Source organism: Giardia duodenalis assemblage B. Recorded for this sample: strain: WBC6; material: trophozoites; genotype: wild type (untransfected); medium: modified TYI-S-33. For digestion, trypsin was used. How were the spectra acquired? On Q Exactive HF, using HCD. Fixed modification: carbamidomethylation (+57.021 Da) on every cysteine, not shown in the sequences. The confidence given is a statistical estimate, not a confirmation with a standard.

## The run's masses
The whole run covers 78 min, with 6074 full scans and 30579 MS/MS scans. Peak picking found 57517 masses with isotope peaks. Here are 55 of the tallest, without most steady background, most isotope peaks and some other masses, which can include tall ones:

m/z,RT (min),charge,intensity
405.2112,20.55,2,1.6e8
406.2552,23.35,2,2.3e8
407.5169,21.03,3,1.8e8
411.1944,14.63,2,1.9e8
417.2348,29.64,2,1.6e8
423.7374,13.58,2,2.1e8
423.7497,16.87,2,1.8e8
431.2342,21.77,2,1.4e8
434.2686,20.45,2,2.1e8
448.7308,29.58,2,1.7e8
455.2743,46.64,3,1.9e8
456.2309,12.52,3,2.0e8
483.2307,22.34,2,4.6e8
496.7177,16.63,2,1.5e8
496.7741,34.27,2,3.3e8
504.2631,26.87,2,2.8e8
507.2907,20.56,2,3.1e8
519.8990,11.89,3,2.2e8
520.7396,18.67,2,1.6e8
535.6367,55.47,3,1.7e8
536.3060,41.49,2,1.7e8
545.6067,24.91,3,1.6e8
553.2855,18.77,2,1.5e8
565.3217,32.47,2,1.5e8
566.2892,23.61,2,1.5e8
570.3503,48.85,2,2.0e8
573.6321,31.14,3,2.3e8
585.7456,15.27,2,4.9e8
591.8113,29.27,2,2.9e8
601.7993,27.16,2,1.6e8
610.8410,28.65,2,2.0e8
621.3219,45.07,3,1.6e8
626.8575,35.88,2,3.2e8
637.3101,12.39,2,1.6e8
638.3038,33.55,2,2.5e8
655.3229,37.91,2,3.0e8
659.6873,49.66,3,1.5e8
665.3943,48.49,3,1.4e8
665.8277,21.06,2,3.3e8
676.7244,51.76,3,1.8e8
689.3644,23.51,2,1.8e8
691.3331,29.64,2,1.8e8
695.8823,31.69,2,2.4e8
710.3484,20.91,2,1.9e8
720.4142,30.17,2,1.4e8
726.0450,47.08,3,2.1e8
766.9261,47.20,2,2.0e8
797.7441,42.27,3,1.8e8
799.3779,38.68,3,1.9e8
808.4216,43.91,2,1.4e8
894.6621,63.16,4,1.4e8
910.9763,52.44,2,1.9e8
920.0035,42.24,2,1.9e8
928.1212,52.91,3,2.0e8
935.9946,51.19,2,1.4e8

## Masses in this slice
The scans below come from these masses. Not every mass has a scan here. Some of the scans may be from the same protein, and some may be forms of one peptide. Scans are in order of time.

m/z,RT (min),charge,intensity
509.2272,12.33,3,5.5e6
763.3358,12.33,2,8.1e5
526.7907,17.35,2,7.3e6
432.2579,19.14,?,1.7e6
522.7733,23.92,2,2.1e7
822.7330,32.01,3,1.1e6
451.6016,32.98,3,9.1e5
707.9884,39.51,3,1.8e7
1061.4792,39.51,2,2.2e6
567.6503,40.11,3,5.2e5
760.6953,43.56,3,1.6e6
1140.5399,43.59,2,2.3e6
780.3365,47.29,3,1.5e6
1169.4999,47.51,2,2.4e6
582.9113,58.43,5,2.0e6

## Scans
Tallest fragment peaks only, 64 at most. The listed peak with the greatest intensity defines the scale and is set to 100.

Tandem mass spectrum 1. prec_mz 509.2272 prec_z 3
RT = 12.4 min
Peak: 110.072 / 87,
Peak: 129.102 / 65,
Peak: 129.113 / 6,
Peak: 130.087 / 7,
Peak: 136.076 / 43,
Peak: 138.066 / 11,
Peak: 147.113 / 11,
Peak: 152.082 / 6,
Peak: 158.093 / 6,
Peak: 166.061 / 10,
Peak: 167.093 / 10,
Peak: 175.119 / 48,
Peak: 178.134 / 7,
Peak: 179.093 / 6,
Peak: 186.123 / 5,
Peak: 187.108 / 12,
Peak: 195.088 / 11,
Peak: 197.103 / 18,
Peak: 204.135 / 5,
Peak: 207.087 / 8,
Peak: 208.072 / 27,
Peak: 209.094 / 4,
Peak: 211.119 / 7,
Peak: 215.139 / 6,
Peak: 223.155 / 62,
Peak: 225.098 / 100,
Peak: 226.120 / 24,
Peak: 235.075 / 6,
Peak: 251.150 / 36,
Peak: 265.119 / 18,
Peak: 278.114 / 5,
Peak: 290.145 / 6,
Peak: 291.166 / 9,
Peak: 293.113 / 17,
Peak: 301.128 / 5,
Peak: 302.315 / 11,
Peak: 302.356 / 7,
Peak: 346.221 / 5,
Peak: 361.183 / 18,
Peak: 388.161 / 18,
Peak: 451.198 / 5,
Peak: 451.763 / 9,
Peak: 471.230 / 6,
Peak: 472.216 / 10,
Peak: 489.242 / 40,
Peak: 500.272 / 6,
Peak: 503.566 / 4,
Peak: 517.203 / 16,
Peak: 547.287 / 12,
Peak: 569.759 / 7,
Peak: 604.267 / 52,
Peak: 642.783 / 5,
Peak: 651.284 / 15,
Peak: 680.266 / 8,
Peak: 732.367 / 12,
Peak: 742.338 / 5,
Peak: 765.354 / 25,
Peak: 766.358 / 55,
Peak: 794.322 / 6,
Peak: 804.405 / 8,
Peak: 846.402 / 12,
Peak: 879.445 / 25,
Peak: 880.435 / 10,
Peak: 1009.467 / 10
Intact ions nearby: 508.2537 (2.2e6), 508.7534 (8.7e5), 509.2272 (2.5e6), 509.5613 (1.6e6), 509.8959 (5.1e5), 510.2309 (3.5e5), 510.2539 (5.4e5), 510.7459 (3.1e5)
Rank 1: SHYEYNKDQADR (high, 99%)
Matched peaks:
imm H: 110.072
imm R: 129.113
imm Y: 136.076
y1-NH3: 158.093
y1: 175.119
a2: 197.103
b2-H2O: 207.087
b2: 225.098
internal-YE-CO: 265.119
internal-YN: 278.114
y2: 290.145
internal-YE: 293.113
internal-HY: 301.128
y3: 361.183
b3: 388.161
y4-H2O: 471.230
y4-NH3: 472.216
y4: 489.242
b4: 517.203
y9 2+: 569.759
y5: 604.267
y10-NH3 2+: 642.783
y10 2+: 651.284
b5: 680.266
y6: 732.367
y7: 846.402
y8: 1009.467

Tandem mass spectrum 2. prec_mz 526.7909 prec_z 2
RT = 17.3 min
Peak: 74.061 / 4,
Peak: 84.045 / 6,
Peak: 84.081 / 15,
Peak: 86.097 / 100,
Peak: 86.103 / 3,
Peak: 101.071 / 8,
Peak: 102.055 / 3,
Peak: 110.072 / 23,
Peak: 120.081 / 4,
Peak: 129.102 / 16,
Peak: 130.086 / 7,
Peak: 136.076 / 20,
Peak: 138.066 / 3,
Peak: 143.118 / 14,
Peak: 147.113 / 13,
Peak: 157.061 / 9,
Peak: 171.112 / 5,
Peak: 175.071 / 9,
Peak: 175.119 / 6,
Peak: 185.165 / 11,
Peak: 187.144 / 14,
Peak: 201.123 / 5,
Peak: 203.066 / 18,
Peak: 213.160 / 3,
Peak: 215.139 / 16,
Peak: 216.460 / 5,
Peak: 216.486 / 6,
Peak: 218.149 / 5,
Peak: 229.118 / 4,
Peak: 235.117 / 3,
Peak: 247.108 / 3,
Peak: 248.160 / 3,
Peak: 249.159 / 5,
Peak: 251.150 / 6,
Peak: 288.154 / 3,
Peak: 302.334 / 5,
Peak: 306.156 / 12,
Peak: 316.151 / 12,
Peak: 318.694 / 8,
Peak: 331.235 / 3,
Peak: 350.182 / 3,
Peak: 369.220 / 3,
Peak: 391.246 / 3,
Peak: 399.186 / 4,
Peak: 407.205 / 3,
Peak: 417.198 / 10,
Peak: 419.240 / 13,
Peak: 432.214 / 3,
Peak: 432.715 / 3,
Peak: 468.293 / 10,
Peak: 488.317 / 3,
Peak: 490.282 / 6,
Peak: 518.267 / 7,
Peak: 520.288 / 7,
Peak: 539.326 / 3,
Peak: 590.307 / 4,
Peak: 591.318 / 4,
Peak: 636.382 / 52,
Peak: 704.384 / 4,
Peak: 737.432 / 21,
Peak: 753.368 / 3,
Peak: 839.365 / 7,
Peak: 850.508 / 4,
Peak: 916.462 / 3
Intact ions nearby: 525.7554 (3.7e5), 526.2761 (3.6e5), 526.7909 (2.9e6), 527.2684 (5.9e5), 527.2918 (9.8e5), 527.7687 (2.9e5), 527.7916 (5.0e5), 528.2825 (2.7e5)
Rank 1: SDITPAHIAK (high, 99%)
Matched peaks:
imm T: 74.061
imm K-NH3: 84.081
imm L/I: 86.097
imm H: 110.072
y1-H2O: 129.102
y1-NH3: 130.086
y1: 147.113
a2: 175.071
internal-IT-CO: 187.144
y2-NH3: 201.123
b2: 203.066
internal-IT: 215.139
y2: 218.149
internal-DI: 229.118
internal-HI: 251.150
a3: 288.154
internal-PAH: 306.156
b3: 316.151
y6 2+: 318.694
y3: 331.235
y7 2+: 369.220
b4-H2O: 399.186
internal-TPAH: 407.205
b4: 417.198
internal-PAHI: 419.240
y4: 468.293
p-NH3 2+: 518.267
y5: 539.326
y6: 636.382
y7: 737.432
y8: 850.508

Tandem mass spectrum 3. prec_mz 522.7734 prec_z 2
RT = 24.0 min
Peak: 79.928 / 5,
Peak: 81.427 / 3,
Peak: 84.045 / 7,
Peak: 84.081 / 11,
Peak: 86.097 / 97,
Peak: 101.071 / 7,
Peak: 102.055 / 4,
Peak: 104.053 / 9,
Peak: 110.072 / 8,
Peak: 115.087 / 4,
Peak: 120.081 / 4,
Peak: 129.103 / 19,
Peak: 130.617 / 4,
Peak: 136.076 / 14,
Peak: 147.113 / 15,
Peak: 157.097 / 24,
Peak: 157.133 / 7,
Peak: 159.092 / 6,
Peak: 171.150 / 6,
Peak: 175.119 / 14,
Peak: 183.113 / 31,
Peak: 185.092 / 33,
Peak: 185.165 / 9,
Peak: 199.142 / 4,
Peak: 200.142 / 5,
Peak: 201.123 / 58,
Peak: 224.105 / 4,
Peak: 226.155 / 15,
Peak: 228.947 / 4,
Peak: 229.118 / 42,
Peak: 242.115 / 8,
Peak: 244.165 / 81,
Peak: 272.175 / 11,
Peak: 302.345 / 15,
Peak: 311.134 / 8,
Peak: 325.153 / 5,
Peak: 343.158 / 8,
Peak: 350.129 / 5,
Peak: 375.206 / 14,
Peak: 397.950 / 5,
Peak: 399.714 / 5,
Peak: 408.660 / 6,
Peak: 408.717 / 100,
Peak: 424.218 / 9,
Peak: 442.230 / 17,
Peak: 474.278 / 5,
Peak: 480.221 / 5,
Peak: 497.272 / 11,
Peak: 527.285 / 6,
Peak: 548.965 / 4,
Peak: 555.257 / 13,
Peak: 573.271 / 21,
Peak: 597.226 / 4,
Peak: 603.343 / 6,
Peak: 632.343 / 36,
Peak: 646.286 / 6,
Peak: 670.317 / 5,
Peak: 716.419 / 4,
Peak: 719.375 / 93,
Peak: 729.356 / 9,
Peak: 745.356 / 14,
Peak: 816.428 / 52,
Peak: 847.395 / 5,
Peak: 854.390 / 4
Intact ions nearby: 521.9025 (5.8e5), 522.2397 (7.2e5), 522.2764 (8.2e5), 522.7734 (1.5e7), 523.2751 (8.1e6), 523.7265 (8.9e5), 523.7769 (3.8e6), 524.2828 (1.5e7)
Rank 1: LDPSGTVMPK (high, 99%)
Matched peaks:
imm K-NH3: 84.081
imm L/I: 86.097
imm M: 104.053
y1-H2O: 129.103
y1: 147.113
internal-PS-CO: 157.097
internal-PS: 185.092
a2: 201.123
internal-PSG-H2O: 224.105
y2-H2O: 226.155
b2: 229.118
internal-PSG: 242.115
y2: 244.165
internal-PSGT: 343.158
y3: 375.206
y8-H2O 2+: 399.714
y8 2+: 408.717
internal-PSGTV: 442.230
y4: 474.278
internal-PSGTVM: 573.271
y6: 632.343
y7: 719.375
y8: 816.428

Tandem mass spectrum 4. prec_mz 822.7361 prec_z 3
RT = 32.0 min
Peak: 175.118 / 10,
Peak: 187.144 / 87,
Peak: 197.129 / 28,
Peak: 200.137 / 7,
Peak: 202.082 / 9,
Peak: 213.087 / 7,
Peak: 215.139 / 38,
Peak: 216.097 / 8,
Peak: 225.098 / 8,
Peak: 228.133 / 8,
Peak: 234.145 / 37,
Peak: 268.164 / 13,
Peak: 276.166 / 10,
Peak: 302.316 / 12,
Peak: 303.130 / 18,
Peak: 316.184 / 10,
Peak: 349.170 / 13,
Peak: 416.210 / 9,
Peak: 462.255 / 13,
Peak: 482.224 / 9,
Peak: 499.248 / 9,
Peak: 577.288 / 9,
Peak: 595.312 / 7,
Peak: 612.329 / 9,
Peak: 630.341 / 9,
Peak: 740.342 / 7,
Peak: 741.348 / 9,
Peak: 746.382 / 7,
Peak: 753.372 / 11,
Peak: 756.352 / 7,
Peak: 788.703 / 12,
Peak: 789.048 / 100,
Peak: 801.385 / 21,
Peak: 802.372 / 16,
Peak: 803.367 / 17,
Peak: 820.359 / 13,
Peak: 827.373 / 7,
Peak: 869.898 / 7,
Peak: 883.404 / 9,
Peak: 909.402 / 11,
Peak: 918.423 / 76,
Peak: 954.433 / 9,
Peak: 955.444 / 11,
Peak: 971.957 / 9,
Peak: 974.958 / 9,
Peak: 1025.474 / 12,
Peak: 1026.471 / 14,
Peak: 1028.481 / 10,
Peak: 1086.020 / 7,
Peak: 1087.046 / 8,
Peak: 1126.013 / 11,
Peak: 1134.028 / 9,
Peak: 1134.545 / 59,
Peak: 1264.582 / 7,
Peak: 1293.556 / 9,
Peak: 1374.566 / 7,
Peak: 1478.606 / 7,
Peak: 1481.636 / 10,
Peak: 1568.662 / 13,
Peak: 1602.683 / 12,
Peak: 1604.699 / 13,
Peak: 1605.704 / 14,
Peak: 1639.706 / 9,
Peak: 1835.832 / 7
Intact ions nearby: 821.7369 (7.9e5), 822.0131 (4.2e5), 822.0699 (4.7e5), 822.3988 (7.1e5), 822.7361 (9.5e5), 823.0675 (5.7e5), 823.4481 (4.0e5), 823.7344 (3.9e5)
Rank 1: TLTSNLPVASSTSQNHSYDIDSK at M+1 (high, 99%)
Matched peaks:
a2: 187.144
b2-H2O: 197.129
internal-NL-CO: 200.137
internal-SN: 202.082
b2: 215.139
internal-SQ: 216.097
internal-HS: 225.098
internal-NL: 228.133
y2: 234.145
internal-PVA: 268.164
internal-TSN: 303.130
b3: 316.184
y3: 349.170
internal-LTSN: 416.210
y4: 462.255
b5-H2O: 499.248
y5: 577.288
b6-H2O: 612.329
b6: 630.341
y6: 740.342
y6 iso1: 741.348
y15 2+: 820.359
y7: 827.373
y16 2+: 869.898
y17-H2O 2+: 909.402
y17 2+: 918.423
y18 2+: 974.958
y21 2+: 1126.013
y11: 1293.556
y13: 1481.636
y14: 1568.662
y15: 1639.706
y17: 1835.832

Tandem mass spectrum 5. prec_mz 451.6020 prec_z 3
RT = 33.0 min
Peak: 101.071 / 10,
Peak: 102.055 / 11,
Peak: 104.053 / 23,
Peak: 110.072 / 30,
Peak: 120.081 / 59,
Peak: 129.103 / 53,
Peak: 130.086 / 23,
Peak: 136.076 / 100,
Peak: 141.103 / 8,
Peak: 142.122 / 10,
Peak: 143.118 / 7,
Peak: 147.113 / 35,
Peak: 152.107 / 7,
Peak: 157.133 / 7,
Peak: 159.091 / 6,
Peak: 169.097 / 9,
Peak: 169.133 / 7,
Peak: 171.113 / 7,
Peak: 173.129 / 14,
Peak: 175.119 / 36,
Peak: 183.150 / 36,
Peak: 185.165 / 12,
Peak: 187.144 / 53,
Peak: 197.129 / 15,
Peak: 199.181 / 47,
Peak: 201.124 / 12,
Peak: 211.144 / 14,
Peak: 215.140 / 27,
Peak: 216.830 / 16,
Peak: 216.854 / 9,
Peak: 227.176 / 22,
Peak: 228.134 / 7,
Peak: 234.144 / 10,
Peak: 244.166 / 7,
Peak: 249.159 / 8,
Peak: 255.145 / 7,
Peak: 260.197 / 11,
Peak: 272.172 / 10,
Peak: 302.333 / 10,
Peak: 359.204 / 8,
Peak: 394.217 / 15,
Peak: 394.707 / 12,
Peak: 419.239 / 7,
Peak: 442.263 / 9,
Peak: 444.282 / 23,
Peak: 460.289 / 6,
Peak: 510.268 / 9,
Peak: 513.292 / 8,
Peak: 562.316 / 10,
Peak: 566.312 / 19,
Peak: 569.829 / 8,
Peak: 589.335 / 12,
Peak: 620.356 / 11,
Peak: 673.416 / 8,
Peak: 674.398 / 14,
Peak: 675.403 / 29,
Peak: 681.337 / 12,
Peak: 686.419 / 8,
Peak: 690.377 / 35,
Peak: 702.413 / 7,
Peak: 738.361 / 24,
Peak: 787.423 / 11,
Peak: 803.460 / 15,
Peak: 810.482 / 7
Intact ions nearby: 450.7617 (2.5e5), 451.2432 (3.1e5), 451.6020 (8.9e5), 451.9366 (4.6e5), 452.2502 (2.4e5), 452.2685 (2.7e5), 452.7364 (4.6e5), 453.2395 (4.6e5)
Rank 1: LTINTHSVNIIK (high, 99%)
Matched peaks:
imm H: 110.072
y1-H2O: 129.103
y1-NH3: 130.086
y1: 147.113
y3 2+: 187.144
b2-H2O: 197.129
b2: 215.140
y4 2+: 244.166
y2: 260.197
b4: 442.263
y9 2+: 513.292
y10 2+: 569.829
y11 2+: 620.356
y6: 673.416
y7: 810.482

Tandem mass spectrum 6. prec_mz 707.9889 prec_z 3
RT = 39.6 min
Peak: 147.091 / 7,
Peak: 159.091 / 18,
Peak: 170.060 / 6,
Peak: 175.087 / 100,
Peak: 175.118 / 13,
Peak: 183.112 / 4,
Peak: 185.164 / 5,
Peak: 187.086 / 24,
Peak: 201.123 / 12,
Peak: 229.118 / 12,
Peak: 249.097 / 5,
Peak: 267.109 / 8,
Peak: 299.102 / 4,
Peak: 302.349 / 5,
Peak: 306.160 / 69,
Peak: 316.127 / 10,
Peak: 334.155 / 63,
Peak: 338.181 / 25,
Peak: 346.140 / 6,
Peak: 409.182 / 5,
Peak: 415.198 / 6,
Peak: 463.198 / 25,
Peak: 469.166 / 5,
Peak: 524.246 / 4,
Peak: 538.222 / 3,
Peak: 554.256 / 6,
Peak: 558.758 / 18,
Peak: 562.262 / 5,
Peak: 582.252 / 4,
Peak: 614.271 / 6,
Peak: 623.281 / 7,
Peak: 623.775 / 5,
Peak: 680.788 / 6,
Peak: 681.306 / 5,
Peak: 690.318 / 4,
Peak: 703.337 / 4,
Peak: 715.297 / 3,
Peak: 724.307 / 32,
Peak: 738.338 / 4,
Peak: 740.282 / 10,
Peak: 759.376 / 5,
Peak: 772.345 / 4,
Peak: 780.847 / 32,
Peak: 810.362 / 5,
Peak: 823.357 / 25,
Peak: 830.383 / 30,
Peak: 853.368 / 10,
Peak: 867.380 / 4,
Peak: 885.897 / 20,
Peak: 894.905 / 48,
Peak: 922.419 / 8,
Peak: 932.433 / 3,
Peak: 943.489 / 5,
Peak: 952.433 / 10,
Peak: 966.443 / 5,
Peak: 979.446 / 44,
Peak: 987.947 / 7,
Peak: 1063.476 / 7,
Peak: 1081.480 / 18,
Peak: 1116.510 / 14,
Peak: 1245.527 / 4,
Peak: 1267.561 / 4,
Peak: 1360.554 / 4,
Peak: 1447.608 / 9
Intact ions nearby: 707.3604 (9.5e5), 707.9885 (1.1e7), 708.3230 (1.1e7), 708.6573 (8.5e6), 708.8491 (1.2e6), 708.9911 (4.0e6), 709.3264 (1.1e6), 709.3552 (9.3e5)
Rank 1: FWEVISDEHGVDPSGEYR (high, 99%)
From: Tubulin beta chain (QR46_4886, A0A132NM57)
Matched peaks:
imm W: 159.091
y1: 175.118
internal-IS-H2O: 183.112
internal-IS: 201.123
internal-EV: 229.118
internal-EH-H2O: 249.097
internal-EH: 267.109
a2: 306.160
internal-WE: 316.127
b2: 334.155
y2: 338.181
internal-HGVD: 409.182
internal-WEV: 415.198
b3: 463.198
internal-SDEH: 469.166
y4: 524.246
y10 2+: 558.758
b4: 562.262
y11-H2O 2+: 614.271
y11 2+: 623.281
y12 2+: 680.788
y6-H2O: 690.318
y13-H2O 2+: 715.297
y13 2+: 724.307
y14-NH3 2+: 772.345
y14 2+: 780.847
y7: 823.357
y15 2+: 830.383
y16-H2O 2+: 885.897
y16 2+: 894.905
y8: 922.419
y9: 979.446
y17 2+: 987.947
y10: 1116.510
y12: 1360.554
y13: 1447.608

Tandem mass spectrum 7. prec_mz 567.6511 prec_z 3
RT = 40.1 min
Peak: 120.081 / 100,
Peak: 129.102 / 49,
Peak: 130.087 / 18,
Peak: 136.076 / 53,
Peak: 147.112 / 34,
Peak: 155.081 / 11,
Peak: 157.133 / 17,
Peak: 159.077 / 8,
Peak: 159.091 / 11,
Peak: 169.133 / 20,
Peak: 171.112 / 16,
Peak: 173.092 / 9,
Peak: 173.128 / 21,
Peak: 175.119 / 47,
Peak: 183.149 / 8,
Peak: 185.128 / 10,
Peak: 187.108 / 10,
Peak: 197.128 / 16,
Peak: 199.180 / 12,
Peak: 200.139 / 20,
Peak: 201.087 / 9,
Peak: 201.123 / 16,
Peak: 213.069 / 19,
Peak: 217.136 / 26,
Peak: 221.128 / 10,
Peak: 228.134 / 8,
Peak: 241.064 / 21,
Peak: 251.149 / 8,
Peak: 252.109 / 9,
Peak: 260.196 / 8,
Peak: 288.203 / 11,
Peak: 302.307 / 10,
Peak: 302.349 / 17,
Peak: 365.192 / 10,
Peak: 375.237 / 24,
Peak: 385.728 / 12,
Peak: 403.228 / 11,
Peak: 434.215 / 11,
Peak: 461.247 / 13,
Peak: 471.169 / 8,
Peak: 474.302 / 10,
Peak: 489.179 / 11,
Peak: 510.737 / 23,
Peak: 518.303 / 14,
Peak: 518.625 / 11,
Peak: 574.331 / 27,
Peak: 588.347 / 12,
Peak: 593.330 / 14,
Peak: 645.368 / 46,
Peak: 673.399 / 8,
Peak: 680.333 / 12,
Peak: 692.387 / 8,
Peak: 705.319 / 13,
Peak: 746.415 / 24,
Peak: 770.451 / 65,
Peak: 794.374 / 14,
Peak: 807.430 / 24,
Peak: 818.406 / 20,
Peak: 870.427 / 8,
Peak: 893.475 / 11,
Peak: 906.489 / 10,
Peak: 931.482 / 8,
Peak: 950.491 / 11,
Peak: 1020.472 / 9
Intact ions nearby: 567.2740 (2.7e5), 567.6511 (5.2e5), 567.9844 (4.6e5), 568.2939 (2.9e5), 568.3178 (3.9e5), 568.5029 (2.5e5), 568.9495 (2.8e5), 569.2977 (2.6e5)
Rank 1: GFKDQEIIPVLSQAR (fairly high, 95%)
Matched peaks:
imm F: 120.081
y1: 175.119
y7 2+: 385.728
y4: 461.247
y5: 574.331
y6: 673.399
b6: 705.319
y7: 770.451
b7: 818.406
b8: 931.482

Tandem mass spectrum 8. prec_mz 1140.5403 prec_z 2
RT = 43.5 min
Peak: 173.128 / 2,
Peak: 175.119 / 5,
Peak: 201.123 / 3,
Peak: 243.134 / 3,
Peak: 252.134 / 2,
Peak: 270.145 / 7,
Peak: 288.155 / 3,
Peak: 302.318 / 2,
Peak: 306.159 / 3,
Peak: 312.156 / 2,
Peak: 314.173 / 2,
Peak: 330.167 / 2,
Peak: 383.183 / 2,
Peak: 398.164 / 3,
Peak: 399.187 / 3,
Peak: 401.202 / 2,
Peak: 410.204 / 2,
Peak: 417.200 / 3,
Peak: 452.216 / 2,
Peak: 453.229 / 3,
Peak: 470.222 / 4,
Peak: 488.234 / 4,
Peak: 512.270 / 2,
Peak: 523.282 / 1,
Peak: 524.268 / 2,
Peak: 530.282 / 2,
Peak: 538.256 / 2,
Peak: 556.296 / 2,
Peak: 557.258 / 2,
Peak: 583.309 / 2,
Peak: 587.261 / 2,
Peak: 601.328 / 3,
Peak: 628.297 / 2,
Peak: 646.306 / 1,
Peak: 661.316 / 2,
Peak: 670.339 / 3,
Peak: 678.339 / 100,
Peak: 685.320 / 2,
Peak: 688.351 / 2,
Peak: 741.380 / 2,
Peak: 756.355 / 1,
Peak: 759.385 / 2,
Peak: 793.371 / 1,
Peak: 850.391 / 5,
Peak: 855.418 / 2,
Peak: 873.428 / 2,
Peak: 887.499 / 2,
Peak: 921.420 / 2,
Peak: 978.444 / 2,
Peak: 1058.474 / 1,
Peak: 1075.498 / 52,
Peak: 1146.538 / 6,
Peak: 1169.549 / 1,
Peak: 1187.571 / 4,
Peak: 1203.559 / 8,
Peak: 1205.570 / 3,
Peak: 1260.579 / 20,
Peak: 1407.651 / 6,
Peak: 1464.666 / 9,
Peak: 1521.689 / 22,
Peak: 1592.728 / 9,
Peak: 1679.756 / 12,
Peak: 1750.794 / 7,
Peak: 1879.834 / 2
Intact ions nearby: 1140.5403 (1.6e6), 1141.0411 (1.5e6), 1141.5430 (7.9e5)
Rank 1: LSSLEASAGGFGGAPGAGDPGAFMR (high, 99%)
Matched peaks:
a2: 173.128
y1: 175.119
b2: 201.123
internal-LE: 243.134
b3-H2O: 270.145
b3: 288.155
y2: 306.159
internal-SLE-H2O: 312.156
internal-LEA: 314.173
internal-SLE: 330.167
internal-PGAGD: 398.164
internal-SLEA: 401.202
internal-SSLE: 417.200
y3: 453.229
b5-H2O: 512.270
y4: 524.268
b5: 530.282
b6-H2O: 583.309
y6-NH3: 661.316
b7-H2O: 670.339
y6: 678.339
b7: 688.351
b8-H2O: 741.380
b8: 759.385
y7: 793.371
y8: 850.391
b10-H2O: 855.418
b10: 873.428
y9: 921.420
y10: 978.444
y11-NH3: 1058.474
y11: 1075.498
y12: 1146.538
b14-H2O: 1187.571
y13: 1203.559
b14: 1205.570
y14: 1260.579
y15: 1407.651
y16: 1464.666
y17: 1521.689
y18: 1592.728
y19: 1679.756
y20: 1750.794
y21: 1879.834

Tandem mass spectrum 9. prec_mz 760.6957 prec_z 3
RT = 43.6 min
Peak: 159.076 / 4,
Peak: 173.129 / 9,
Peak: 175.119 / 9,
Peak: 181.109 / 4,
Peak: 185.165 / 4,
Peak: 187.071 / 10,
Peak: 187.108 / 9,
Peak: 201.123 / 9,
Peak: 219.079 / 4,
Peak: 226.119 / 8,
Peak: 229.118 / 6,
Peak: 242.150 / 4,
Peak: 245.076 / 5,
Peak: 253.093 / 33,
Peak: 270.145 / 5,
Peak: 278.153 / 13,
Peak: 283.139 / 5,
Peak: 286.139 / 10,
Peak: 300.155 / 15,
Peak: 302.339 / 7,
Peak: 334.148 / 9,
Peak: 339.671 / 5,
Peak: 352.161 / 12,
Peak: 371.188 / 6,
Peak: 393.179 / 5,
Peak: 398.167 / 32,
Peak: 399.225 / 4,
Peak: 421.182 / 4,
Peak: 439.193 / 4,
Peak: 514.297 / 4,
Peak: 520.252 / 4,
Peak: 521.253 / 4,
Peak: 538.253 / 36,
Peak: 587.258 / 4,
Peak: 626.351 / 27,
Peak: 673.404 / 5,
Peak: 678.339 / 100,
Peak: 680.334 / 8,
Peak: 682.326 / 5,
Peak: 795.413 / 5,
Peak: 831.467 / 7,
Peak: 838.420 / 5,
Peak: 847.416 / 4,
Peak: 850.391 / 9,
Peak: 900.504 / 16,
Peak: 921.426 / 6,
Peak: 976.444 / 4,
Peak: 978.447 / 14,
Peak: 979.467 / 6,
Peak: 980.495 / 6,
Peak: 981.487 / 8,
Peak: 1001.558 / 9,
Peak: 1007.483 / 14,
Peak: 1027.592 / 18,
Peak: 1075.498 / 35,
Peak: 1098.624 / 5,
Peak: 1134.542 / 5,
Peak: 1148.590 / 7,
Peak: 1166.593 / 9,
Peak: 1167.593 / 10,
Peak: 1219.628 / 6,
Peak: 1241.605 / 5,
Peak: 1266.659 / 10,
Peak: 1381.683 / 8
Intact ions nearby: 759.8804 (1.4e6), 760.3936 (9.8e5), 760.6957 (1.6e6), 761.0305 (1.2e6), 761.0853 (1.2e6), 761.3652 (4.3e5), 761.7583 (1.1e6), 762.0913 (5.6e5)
The same neutral mass as scan 8, in a different charge state and at about the same time. Recurring here: scan 8's b2, y1, y6, y8, y9, y10 and y11.
Rank 1: LSSLEASAGGFGGAPGAGDPGAFMR (fairly high, 90%)
Matched peaks:
a2: 173.129
y1: 175.119
b2: 201.123
internal-GAP: 226.119
b3-H2O: 270.145
internal-GGAP: 283.139
y6 2+: 339.671
internal-PGAGD: 398.167
y11 2+: 538.253
y6: 678.339
y8: 850.391
y9: 921.426
y10: 978.447
y11: 1075.498
b13: 1134.542

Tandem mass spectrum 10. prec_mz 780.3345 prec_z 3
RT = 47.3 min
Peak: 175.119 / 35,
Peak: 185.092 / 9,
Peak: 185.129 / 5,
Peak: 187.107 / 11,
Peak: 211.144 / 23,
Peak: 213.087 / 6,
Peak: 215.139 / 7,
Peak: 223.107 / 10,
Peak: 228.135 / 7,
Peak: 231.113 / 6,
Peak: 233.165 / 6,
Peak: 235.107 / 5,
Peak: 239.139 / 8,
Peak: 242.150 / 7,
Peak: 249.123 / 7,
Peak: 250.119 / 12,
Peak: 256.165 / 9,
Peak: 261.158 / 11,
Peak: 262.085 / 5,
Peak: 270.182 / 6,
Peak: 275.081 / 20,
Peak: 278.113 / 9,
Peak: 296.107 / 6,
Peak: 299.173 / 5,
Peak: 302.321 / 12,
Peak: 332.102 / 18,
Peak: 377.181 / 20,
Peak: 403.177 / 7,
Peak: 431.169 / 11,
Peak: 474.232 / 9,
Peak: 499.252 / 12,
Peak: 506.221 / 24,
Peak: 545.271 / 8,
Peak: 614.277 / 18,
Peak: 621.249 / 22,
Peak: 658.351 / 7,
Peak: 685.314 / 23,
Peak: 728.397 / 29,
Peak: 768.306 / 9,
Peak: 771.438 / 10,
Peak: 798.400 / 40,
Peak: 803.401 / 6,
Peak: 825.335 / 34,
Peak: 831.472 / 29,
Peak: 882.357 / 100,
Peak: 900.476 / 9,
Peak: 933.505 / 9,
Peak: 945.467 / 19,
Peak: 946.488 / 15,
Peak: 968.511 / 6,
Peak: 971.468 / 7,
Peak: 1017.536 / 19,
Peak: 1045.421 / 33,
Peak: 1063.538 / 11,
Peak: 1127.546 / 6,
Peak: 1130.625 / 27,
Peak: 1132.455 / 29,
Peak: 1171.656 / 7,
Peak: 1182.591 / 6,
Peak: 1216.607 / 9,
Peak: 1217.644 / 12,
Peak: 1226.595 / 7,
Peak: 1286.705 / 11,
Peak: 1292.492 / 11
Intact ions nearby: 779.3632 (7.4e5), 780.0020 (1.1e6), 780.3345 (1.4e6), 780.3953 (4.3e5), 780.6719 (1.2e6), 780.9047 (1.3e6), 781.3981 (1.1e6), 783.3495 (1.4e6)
Rank 1: DPSSNIALFTCSYGGFDESDR at M+1 (high, 99%)
Matched peaks:
y1: 175.119
a2: 185.092
internal-IA: 185.129
b2: 213.087
internal-NI: 228.135
internal-FT-H2O: 231.113
internal-LF-CO: 233.165
internal-FT: 249.123
internal-LF: 261.158
internal-TC: 262.085
internal-YGG: 278.113
internal-NIA: 299.173
y3: 377.181
internal-PSSNI: 499.252
y4: 506.221
b6: 614.277
y5: 621.249
b7: 685.314
b8: 798.400
y7: 825.335
y8: 882.357
b9: 945.467
y9: 1045.421
y10: 1132.455
y11: 1292.492

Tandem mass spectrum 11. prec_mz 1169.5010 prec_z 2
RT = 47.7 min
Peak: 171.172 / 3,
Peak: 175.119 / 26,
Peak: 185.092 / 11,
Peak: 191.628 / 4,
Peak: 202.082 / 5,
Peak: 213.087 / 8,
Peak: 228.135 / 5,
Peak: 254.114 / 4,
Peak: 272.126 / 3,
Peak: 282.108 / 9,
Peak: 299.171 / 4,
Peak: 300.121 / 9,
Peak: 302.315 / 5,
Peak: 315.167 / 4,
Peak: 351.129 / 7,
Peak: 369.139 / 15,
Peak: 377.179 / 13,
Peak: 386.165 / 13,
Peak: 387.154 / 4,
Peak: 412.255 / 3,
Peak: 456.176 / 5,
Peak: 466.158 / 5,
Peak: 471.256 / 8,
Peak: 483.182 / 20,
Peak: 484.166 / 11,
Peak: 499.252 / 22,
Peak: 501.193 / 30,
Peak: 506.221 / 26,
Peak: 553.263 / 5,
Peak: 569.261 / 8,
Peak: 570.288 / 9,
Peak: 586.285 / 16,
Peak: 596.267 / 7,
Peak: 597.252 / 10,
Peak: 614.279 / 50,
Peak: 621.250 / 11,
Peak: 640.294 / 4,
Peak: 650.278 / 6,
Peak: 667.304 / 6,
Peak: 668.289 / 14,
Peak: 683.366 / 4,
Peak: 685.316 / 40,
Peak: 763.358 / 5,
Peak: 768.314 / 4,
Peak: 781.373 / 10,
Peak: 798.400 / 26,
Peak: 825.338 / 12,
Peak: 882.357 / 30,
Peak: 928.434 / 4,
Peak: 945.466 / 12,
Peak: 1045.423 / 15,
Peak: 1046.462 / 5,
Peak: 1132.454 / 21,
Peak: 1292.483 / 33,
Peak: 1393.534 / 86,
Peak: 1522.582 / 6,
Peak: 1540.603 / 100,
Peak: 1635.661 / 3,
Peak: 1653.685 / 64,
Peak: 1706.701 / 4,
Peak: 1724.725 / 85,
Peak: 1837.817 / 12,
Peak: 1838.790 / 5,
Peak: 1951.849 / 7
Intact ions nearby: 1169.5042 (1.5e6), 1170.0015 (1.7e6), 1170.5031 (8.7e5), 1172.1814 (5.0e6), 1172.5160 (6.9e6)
Rank 1: DPSSNIALFTCSYGGFDESDR (high, 99%)
Matched peaks:
y1: 175.119
a2: 185.092
internal-SN: 202.082
b2: 213.087
internal-NI: 228.135
a3: 272.126
b3-H2O: 282.108
internal-NIA: 299.171
b3: 300.121
internal-SNI: 315.167
b4-H2O: 369.139
y3: 377.179
internal-PSSN: 386.165
b4: 387.154
internal-NIAL: 412.255
b5-H2O: 483.182
b5-NH3: 484.166
internal-PSSNI: 499.252
b5: 501.193
y4: 506.221
internal-PSSNIA: 570.288
a6: 586.285
b6-H2O: 596.267
b6-NH3: 597.252
b6: 614.279
y5: 621.250
b7-H2O: 667.304
b7-NH3: 668.289
b7: 685.316
y6: 768.314
b8-NH3: 781.373
b8: 798.400
y7: 825.338
y8: 882.357
b9-NH3: 928.434
b9: 945.466
y9: 1045.423
y10: 1132.454
y11: 1292.483
y12: 1393.534
y13-H2O: 1522.582
y13: 1540.603
y14: 1653.685
y15-H2O: 1706.701
y15: 1724.725
y16: 1837.817
y17: 1951.849

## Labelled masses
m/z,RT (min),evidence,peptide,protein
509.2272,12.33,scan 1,SHYEYNKDQADR,-
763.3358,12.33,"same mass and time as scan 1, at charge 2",SHYEYNKDQADR,-
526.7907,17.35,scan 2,SDITPAHIAK,-
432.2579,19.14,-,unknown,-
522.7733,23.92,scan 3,LDPSGTVMPK,-
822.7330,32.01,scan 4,TLTSNLPVASSTSQNHSYDIDSK at M+1,-
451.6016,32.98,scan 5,LTINTHSVNIIK,-
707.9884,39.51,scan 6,FWEVISDEHGVDPSGEYR,Tubulin beta chain (A0A132NM57)
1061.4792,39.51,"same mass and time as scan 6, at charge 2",FWEVISDEHGVDPSGEYR,Tubulin beta chain (A0A132NM57)
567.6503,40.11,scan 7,GFKDQEIIPVLSQAR,-
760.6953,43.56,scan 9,LSSLEASAGGFGGAPGAGDPGAFMR,-
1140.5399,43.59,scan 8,LSSLEASAGGFGGAPGAGDPGAFMR,-
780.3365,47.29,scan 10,DPSSNIALFTCSYGGFDESDR at M+1,-
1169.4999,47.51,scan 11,DPSSNIALFTCSYGGFDESDR,-
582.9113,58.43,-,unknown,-